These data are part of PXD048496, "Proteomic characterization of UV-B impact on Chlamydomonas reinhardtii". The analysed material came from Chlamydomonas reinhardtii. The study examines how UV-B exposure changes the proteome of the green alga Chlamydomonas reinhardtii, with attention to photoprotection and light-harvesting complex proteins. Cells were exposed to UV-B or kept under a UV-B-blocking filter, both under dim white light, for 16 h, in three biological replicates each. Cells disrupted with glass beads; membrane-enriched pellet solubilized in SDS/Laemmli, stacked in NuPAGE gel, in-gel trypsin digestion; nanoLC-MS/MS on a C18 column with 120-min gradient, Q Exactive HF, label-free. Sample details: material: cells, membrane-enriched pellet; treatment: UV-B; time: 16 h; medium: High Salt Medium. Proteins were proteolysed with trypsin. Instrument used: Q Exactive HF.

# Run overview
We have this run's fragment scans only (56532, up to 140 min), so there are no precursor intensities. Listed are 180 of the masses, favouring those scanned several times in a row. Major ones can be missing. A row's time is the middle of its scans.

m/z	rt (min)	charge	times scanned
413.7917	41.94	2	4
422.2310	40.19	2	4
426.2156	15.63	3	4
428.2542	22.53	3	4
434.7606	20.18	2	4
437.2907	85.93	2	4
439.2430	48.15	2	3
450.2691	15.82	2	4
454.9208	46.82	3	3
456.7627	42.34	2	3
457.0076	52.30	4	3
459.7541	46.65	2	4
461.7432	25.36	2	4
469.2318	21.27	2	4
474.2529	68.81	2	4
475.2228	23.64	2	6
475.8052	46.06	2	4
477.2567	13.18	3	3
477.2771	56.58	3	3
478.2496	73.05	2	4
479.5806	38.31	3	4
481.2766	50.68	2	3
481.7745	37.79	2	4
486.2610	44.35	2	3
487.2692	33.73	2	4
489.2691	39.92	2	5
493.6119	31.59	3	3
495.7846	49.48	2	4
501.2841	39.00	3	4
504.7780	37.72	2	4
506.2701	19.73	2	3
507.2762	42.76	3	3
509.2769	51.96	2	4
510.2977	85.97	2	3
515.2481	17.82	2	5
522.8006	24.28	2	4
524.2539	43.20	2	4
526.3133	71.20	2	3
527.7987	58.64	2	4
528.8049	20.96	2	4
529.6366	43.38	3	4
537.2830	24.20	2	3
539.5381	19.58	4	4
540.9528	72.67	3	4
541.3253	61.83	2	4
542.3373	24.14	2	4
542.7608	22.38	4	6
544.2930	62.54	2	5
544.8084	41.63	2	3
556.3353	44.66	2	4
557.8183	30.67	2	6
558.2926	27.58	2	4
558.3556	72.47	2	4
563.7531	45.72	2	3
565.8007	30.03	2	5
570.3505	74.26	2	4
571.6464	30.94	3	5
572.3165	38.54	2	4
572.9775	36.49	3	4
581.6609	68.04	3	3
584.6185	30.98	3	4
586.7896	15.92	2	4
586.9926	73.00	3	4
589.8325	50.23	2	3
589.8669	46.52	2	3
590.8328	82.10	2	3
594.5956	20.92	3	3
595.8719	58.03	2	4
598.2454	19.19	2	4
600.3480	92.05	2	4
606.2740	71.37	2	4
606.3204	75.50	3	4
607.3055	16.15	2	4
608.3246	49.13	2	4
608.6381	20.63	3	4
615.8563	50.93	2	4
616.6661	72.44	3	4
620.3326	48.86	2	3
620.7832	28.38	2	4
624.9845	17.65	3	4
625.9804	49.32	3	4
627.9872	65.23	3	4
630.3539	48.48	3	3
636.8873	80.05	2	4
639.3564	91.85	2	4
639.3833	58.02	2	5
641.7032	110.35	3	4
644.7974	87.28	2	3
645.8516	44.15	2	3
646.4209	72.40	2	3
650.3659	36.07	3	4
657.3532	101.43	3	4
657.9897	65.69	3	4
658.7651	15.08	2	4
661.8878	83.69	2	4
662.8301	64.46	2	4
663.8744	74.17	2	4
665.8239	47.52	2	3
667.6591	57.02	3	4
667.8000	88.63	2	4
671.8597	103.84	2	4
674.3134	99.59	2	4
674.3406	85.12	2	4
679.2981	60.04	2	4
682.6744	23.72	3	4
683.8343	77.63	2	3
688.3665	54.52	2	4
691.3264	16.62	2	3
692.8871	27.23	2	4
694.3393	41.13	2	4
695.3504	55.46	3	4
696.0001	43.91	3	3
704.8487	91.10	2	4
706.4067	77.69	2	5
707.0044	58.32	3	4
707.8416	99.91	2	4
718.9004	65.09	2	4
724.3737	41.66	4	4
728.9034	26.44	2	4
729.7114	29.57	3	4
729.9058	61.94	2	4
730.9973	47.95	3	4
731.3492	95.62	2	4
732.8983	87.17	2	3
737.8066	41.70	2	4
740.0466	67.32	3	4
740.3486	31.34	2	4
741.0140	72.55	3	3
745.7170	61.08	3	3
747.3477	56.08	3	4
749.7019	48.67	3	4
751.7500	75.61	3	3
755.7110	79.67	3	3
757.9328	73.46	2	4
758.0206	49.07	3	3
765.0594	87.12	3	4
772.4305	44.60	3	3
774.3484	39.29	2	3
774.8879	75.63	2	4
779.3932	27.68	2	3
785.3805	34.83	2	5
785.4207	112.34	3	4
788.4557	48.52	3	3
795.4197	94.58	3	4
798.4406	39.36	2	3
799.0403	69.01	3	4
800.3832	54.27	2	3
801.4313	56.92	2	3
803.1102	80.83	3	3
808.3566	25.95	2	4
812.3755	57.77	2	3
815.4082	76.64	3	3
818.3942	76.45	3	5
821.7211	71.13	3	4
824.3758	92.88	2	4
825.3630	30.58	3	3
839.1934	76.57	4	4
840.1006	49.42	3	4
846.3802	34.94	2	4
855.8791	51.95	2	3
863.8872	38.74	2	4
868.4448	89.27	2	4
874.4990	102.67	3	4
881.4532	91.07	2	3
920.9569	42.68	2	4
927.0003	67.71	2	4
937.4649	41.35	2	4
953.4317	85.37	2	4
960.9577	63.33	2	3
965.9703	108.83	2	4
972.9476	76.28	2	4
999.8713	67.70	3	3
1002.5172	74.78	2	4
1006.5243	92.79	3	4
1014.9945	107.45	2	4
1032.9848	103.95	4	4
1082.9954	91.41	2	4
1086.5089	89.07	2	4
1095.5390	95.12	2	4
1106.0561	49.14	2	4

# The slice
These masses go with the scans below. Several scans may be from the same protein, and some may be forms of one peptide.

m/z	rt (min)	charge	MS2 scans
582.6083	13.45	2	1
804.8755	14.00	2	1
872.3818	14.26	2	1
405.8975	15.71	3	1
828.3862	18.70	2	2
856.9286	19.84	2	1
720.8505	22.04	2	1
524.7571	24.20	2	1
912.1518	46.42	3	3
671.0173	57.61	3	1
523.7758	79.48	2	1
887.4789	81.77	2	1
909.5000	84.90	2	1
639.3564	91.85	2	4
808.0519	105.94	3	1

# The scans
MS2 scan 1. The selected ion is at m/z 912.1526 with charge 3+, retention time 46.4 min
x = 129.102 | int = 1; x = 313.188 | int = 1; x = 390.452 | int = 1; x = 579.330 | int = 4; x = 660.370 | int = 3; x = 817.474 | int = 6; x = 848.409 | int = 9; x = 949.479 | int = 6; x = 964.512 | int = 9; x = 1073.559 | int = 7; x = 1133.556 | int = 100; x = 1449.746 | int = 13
Labelled peaks: 579.330: y5 | 848.409: y8 | 949.479: y9 | 1133.556: y11 | 1449.746: y14 | 1073.559: b12 | 313.188: internal-SKP
Best match: VPESGPLAGPPALVTSKPSTPGDYAAVR
Est. probability: 0.60
Source protein: Cytochrome c peroxidase, mitochondrial (CHLRE_09g401886v5, A0A2K3DF40), if the peptide is right

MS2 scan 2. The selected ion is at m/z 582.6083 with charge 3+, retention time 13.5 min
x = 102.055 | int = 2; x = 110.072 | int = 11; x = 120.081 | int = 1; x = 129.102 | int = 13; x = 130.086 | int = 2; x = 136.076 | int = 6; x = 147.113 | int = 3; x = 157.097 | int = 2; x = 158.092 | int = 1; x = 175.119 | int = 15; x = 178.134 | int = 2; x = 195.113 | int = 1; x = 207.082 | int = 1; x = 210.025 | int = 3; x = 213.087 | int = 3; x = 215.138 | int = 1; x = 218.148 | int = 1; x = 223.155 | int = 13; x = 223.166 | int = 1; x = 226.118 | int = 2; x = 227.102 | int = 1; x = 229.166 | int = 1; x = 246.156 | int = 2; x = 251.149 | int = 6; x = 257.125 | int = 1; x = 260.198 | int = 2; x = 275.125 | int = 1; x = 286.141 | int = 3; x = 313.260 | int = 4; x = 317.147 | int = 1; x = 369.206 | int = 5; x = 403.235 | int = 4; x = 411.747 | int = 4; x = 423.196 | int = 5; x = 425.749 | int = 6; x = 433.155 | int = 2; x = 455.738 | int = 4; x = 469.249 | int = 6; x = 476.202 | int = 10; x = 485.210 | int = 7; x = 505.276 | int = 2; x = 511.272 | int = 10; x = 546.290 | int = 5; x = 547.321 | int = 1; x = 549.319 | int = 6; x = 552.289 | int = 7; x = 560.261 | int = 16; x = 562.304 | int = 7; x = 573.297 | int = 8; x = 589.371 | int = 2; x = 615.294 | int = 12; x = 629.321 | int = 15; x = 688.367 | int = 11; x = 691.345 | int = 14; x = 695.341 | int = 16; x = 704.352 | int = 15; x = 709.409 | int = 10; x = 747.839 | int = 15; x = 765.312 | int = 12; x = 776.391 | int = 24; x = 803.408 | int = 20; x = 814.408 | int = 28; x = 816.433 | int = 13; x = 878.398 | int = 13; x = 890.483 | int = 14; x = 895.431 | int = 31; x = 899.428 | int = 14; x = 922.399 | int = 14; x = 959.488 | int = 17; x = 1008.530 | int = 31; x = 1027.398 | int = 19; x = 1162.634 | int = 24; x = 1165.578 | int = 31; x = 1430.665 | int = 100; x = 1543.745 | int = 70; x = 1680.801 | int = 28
Labelled peaks: 175.119: y1 | 403.235: y3 | 629.321: y5 | 776.391: y6 | 747.839: y12^2 | 251.149: b2 | 485.210: b8^2 | 158.092: y1-17 | 1430.665: y12-64 | 1543.745: y13-64 | 476.202: b8-18^2 | 223.155: a2 | 102.055: Imm-E | 110.072: Imm-H | 120.081: Imm-F
Best match: HIQGDRM(+15.99)DFPEVER via the M+1 peak
Est. probability: 0.70
Source protein: 38 kDa ribosome-associated protein (Rap38, Q6Y682), if the peptide is right

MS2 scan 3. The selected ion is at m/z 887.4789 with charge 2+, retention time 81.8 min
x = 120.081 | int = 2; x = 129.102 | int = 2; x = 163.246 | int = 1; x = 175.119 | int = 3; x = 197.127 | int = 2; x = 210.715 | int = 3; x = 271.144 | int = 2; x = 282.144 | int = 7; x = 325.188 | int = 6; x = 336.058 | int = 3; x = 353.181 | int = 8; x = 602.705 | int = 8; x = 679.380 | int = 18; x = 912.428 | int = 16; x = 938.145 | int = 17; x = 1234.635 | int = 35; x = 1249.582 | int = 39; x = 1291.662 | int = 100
Labelled peaks: 175.119: y1 | 679.380: y5 | 1234.635: y11 | 1291.662: y12 | 282.144: b3-17 | 353.181: b4-17
Best match: QVAALGPNSSAVYELVR
Est. probability: 0.90
Source protein: SAC domain-containing protein (CHLRE_09g388750v5, A0A2K3DDN4)

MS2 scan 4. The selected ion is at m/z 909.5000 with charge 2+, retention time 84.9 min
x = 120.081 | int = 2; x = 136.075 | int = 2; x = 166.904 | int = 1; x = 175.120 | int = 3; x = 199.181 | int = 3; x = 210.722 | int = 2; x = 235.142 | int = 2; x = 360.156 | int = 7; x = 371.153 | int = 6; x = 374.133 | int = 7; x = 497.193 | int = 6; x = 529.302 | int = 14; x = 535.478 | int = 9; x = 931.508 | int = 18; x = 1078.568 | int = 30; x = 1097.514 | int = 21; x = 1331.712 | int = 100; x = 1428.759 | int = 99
Labelled peaks: 175.120: y1 | 931.508: y9 | 1078.568: y10 | 1331.712: y13 | 1428.759: y14 | 199.181: a2 | 120.081: Imm-F | 136.075: Imm-Y
Best match: IIYPPGVFGGEAVFVPR
Est. probability: 0.90
Source protein: carotenoid 9,10-dioxygenase (CHLRE_03g149650v5, A8J2Q9)

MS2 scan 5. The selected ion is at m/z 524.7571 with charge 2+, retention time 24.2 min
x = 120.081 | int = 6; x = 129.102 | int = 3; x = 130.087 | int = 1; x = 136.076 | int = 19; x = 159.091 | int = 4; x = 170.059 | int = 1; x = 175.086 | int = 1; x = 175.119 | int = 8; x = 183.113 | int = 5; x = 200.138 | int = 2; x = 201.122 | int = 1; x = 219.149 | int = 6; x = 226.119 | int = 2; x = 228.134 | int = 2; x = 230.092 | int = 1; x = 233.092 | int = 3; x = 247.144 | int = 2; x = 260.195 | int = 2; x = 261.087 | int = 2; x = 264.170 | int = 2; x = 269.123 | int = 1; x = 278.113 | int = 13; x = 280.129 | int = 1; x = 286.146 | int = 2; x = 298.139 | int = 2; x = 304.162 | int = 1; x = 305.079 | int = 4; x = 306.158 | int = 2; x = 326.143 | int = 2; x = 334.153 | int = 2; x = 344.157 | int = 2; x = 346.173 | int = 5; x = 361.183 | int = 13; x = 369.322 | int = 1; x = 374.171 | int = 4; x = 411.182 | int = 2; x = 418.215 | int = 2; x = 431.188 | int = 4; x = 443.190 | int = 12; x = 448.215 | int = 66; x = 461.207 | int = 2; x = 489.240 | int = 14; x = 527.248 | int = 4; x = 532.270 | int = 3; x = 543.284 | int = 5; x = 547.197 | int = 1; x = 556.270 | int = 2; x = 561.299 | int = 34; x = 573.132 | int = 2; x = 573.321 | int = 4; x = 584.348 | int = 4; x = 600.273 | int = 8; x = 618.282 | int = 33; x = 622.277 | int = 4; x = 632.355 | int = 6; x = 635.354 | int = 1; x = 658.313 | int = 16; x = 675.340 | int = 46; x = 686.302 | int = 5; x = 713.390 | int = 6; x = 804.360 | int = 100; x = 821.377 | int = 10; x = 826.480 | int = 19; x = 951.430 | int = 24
Labelled peaks: 175.119: y1 | 304.162: y2 | 361.183: y3 | 448.215: y4 | 561.299: y5 | 675.340: y6 | 374.171: b3 | 344.157: y3-17 | 431.188: y4-17 | 543.284: y5-18 | 658.313: y6-17 | 821.377: y7-17 | 183.113: a2 | 346.173: a3 | 200.138: internal-NI-28 | 201.122: internal-IS | 228.134: internal-NI | 278.113: internal-YN | 136.076: Imm-Y
Best match: (-17.03)-QVYNISGER
Est. probability: 0.99
Source protein: 38 kDa ribosome-associated protein (Rap38, Q6Y682)

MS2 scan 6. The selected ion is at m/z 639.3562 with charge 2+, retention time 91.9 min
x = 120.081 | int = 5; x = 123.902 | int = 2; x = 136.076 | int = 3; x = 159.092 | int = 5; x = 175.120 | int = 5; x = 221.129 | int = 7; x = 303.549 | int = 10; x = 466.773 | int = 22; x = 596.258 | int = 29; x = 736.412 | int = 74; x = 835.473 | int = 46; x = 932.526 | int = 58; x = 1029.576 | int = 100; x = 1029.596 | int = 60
Labelled peaks: 175.120: y1 | 736.412: y6 | 835.473: y7 | 932.526: y8 | 466.773: y8^2 | 1029.596: y9 | 221.129: a2 | 120.081: Imm-F
Best match: FTPPVMLGFLR
Est. probability: 0.99
Source protein: SAC domain-containing protein (CHLRE_09g388750v5, A0A2K3DDN4)

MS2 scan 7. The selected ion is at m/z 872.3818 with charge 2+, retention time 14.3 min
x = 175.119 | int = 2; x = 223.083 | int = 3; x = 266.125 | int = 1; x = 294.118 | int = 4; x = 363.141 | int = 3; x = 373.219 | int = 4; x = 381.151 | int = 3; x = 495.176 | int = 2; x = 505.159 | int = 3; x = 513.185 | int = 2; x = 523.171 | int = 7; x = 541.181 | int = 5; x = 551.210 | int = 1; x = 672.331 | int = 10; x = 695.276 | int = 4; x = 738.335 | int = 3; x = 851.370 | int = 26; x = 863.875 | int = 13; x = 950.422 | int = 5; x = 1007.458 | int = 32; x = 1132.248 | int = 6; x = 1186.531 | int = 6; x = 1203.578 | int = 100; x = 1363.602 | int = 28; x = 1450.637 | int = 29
Labelled peaks: 175.119: y1 | 695.276: y6 | 851.370: y8 | 1007.458: y10 | 1203.578: y12 | 1363.602: y13 | 1450.637: y14 | 223.083: b2 | 294.118: b3 | 381.151: b4 | 541.181: b5 | 950.422: b10 | 363.141: b4-18 | 523.171: b5-18 | 266.125: a3 | 513.185: a5 | 863.875: precursor-17^2
Best match: (+27.99)-HGASC(+57.02)PVGVGVSC(+57.02)SADR
Est. probability: 0.90
Source protein: fumarate hydratase (CHLRE_06g254400v5, A8HYA9)

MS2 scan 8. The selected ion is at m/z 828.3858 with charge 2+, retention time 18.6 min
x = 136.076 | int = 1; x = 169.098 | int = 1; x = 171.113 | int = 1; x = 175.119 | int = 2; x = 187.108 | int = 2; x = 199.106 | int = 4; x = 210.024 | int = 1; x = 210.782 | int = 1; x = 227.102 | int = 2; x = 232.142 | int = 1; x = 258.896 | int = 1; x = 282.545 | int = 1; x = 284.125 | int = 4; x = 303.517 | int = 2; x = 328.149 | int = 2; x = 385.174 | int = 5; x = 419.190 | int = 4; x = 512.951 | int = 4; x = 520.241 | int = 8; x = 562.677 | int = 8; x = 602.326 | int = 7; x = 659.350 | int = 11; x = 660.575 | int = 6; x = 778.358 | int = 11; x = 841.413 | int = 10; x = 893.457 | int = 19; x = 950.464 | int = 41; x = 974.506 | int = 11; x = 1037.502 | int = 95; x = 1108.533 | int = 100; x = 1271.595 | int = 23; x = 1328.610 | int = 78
Labelled peaks: 175.119: y1 | 232.142: y2 | 602.326: y6 | 659.350: y7 | 893.457: y9 | 950.464: y10 | 1037.502: y11 | 1108.533: y12 | 1271.595: y13 | 1328.610: y14 | 199.106: b2 | 328.149: b3 | 385.174: b4 | 171.113: a2 | 227.102: internal-PE | 284.125: internal-PEG | 136.076: Imm-Y
Best match: TPEGYASGSFGPTTAGR
Est. probability: 0.99
Source protein: fumarate hydratase (CHLRE_06g254400v5, A8HYA9)

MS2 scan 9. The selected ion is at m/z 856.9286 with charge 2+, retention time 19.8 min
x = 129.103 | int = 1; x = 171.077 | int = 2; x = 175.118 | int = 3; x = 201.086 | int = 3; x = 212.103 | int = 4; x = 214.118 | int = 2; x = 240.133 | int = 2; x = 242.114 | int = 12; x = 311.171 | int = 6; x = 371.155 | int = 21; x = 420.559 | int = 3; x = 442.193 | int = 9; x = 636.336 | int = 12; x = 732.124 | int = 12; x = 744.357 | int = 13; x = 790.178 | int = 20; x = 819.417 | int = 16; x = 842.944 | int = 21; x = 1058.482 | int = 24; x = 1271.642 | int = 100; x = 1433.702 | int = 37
Labelled peaks: 819.417: y8 | 1271.642: y14 | 636.336: y14^2 | 171.077: b2 | 242.114: b3 | 371.155: b4 | 442.193: b5 | 129.103: y1-18 | 214.118: a3 | 201.086: internal-AE | 240.133: internal-APA | 311.171: internal-APAA
Best match: (+27.99)-AAAEAPAAAAAAASKDEAK
Est. probability: 0.35
Source protein: Cytochrome c peroxidase, mitochondrial (CHLRE_09g401886v5, A0A2K3DF40), if the peptide is right

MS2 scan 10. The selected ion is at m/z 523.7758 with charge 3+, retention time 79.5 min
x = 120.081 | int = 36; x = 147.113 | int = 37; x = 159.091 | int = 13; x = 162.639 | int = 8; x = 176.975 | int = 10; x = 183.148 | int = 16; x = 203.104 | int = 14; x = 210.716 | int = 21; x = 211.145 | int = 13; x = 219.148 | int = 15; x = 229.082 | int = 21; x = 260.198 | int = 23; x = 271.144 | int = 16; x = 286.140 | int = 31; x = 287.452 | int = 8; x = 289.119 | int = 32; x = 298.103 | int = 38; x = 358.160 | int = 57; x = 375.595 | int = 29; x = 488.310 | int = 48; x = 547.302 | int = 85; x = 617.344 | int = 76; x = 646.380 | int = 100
Labelled peaks: nothing assigned
Best match: no reliable match

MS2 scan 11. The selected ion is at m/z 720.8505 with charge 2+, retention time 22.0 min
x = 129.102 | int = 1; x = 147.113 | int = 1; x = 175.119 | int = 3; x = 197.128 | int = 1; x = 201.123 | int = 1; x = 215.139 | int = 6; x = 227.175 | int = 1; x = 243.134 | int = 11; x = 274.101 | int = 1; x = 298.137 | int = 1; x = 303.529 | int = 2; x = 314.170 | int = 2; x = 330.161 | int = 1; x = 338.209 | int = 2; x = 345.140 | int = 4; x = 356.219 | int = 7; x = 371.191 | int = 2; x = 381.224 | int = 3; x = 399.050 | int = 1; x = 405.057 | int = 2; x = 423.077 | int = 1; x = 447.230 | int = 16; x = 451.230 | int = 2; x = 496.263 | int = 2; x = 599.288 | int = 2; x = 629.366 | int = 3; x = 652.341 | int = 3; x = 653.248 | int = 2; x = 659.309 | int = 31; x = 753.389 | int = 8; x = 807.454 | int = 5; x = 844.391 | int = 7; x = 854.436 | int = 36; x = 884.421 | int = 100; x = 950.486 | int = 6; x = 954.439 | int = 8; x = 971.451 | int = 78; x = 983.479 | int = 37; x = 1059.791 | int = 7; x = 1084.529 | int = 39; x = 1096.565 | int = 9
Labelled peaks: 175.119: y1 | 652.341: y5 | 753.389: y6 | 854.436: y7 | 983.479: y8 | 1096.565: y9 | 345.140: b4 | 274.101: internal-ASD
Best match: AASDLETTVNTYR
Est. probability: 0.99
Source protein: Prokaryotic-type class I peptide chain release factors domain-containing protein (CHLRE_16g673617v5, A0A2K3CVR4)
Probable co-eluting peptide: EILLSPQPDGSQR/2 at m/z 720.38, with 243.134: b2 | 356.219: b3 | 447.230: y4 | 659.309: y6 | 884.421: y8 | 971.451: y9

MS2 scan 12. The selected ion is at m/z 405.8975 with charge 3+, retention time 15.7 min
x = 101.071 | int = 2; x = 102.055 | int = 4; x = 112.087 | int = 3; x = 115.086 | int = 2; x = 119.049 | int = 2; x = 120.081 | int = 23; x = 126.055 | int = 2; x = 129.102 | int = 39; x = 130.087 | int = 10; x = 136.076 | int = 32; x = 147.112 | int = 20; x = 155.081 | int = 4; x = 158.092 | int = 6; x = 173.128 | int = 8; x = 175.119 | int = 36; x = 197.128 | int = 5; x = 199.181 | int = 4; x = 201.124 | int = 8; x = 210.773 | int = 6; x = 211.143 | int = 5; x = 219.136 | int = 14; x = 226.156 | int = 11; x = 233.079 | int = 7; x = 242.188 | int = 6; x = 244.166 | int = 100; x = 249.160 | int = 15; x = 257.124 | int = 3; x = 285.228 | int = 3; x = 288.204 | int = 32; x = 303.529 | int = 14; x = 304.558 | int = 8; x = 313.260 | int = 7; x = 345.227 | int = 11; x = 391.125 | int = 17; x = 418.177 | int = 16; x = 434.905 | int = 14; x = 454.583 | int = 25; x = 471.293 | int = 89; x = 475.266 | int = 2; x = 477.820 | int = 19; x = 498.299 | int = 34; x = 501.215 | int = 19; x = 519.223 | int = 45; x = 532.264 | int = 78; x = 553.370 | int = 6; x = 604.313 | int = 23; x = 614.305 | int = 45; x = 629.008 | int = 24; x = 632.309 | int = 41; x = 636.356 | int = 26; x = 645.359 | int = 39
Labelled peaks: 147.112: y1 | 244.166: y2 | 471.293: y5 | 418.177: b3 | 519.223: b4 | 632.309: b5 | 129.102: y1-18 | 130.087: y1-17 | 226.156: y2-18 | 501.215: b4-18 | 604.313: a5 | 102.055: Imm-E
Best match: KC(+57.02)ETIIGAVPK
Est. probability: 0.99
Source protein: Thioredoxin M-type, chloroplastic (TRXM, P23400)

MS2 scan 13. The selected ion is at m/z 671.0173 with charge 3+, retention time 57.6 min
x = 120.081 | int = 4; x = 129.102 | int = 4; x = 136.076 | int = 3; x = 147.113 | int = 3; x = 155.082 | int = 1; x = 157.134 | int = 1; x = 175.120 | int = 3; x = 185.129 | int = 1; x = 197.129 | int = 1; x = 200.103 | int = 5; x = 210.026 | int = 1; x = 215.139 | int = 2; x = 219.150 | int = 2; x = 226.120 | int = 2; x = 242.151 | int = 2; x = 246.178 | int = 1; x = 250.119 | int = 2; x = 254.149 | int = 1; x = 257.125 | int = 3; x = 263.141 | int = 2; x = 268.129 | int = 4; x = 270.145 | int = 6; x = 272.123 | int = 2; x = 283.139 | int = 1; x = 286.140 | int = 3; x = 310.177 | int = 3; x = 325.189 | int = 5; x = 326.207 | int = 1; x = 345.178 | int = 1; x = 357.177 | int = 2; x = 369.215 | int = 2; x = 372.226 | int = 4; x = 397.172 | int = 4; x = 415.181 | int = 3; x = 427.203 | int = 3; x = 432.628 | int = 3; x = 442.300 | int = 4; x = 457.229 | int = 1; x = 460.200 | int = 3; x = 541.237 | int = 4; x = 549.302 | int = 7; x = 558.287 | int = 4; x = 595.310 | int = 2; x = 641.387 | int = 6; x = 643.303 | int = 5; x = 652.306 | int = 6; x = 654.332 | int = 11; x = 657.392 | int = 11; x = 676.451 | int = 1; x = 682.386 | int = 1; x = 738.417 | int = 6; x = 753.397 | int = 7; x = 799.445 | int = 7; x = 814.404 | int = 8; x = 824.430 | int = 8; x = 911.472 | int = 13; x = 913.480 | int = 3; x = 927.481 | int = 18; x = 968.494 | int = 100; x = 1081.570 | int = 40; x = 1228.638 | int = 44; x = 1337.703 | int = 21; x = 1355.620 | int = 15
Labelled peaks: 175.120: y1 | 427.203: y3 | 541.237: y4 | 654.332: y5 | 753.397: y6 | 824.430: y7 | 911.472: y8 | 968.494: y9 | 1081.570: y10 | 1228.638: y11 | 200.103: b2 | 257.125: b3 | 157.134: internal-AI-28 | 185.129: internal-AI | 242.151: internal-AIG | 272.123: internal-GDV | 286.140: internal-IGD | 357.177: internal-AIGD | 120.081: Imm-F
Best match: AQGAAIGDVFLGSAVINHDR
Est. probability: 0.99
Source protein: Nucleoside phosphorylase domain-containing protein (CHLRE_03g162550v5, A0A2K3DWH6)

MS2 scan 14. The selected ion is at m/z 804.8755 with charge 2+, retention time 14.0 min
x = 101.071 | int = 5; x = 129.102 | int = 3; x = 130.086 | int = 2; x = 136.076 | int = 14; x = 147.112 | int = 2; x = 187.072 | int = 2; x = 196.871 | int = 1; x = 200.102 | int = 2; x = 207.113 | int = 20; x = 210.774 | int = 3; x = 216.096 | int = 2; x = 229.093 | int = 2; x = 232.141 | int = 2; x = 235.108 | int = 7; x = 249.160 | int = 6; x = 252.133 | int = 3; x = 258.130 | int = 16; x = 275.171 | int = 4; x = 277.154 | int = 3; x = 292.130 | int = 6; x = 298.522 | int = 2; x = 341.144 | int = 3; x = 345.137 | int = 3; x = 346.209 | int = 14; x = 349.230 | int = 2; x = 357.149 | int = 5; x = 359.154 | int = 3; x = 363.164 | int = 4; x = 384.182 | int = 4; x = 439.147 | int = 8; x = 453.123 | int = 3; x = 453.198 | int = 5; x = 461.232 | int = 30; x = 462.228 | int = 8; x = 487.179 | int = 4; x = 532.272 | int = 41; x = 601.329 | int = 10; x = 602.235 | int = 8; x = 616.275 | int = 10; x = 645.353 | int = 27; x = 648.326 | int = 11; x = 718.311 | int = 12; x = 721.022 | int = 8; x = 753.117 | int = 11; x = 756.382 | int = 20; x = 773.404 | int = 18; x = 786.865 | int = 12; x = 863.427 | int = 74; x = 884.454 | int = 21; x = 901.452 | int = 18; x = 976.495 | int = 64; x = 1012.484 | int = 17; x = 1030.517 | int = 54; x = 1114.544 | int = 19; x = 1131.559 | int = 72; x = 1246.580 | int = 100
Labelled peaks: 147.112: y1 | 275.171: y2 | 346.209: y3 | 461.232: y4 | 532.272: y5 | 645.353: y6 | 773.404: y7 | 1030.517: y9 | 1131.559: y10 | 1246.580: y11 | 235.108: b2 | 363.164: b3 | 129.102: y1-18 | 130.086: y1-17 | 756.382: y7-17 | 884.454: y8-17 | 1114.544: y10-17 | 207.113: a2 | 187.072: internal-AD | 200.102: internal-AQ | 292.130: internal-YQ | 341.144: internal-TEQ-18 | 345.137: internal-QDT | 359.154: internal-TEQ | 101.071: Imm-Q | 136.076: Imm-Y
Best match: AYQDTEQQLADAQK
Est. probability: 0.99
Source protein: Prokaryotic-type class I peptide chain release factors domain-containing protein (CHLRE_16g673617v5, A0A2K3CVR4)

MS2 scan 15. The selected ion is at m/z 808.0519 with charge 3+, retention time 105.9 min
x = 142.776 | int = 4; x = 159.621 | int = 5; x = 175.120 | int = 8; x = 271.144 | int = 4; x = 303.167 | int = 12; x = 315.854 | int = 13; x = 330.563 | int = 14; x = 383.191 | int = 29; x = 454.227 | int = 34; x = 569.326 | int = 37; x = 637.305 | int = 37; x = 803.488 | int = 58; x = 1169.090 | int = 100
Labelled peaks: 175.120: y1 | 803.488: y7 | 383.191: b4 | 454.227: b5
Best match: (-17.03)-QSIAALLDDGDYDDGSYGPVLVR
Est. probability: 0.60
Source protein: Cytochrome c peroxidase, mitochondrial (CHLRE_09g401886v5, A0A2K3DF40), if the peptide is right

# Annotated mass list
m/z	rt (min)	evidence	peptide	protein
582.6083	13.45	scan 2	HIQGDRM(+15.99)DFPEVER via the M+1 peak (uncertain)	Rap38, if the peptide is right
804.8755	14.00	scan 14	AYQDTEQQLADAQK	Prokaryotic-type class I peptide chain release factors domain-containing protein (A0A2K3CVR4)
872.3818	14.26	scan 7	(+27.99)-HGASC(+57.02)PVGVGVSC(+57.02)SADR	fumarate hydratase (A8HYA9)
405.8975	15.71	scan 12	KC(+57.02)ETIIGAVPK	TRXM
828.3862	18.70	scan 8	TPEGYASGSFGPTTAGR	fumarate hydratase (A8HYA9)
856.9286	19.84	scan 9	(+27.99)-AAAEAPAAAAAAASKDEAK (only a guess)	Cytochrome c peroxidase, mitochondrial (A0A2K3DF40), if the peptide is right
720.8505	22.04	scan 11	AASDLETTVNTYR	Prokaryotic-type class I peptide chain release factors domain-containing protein (A0A2K3CVR4)
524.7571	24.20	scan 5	(-17.03)-QVYNISGER	Rap38
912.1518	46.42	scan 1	VPESGPLAGPPALVTSKPSTPGDYAAVR (uncertain)	Cytochrome c peroxidase, mitochondrial (A0A2K3DF40), if the peptide is right
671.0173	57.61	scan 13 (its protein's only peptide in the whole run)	AQGAAIGDVFLGSAVINHDR	Nucleoside phosphorylase domain-containing protein (A0A2K3DWH6) (rests on one peptide)
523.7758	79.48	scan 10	unknown	-
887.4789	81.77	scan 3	QVAALGPNSSAVYELVR	SAC domain-containing protein (A0A2K3DDN4)
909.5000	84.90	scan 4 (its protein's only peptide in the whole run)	IIYPPGVFGGEAVFVPR	carotenoid 9,10-dioxygenase (A8J2Q9) (rests on one peptide)
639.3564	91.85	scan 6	FTPPVMLGFLR	SAC domain-containing protein (A0A2K3DDN4)
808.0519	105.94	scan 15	(-17.03)-QSIAALLDDGDYDDGSYGPVLVR (uncertain)	Cytochrome c peroxidase, mitochondrial (A0A2K3DF40), if the peptide is right

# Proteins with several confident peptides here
- Scans 3 and 6: 2 peptides of SAC domain-containing protein (CHLRE_09g388750v5, A0A2K3DDN4). These scans cover residues 84-100 and 192-202 of its 640 residues.
- Scans 7 and 8: 2 peptides of fumarate hydratase (CHLRE_06g254400v5, A8HYA9). These scans cover residues 355-371 and 476-492 of its 589 residues.
- Scans 11 and 14: 2 peptides of Prokaryotic-type class I peptide chain release factors domain-containing protein (CHLRE_16g673617v5, A0A2K3CVR4). These scans cover residues 37-63 of its 361 residues.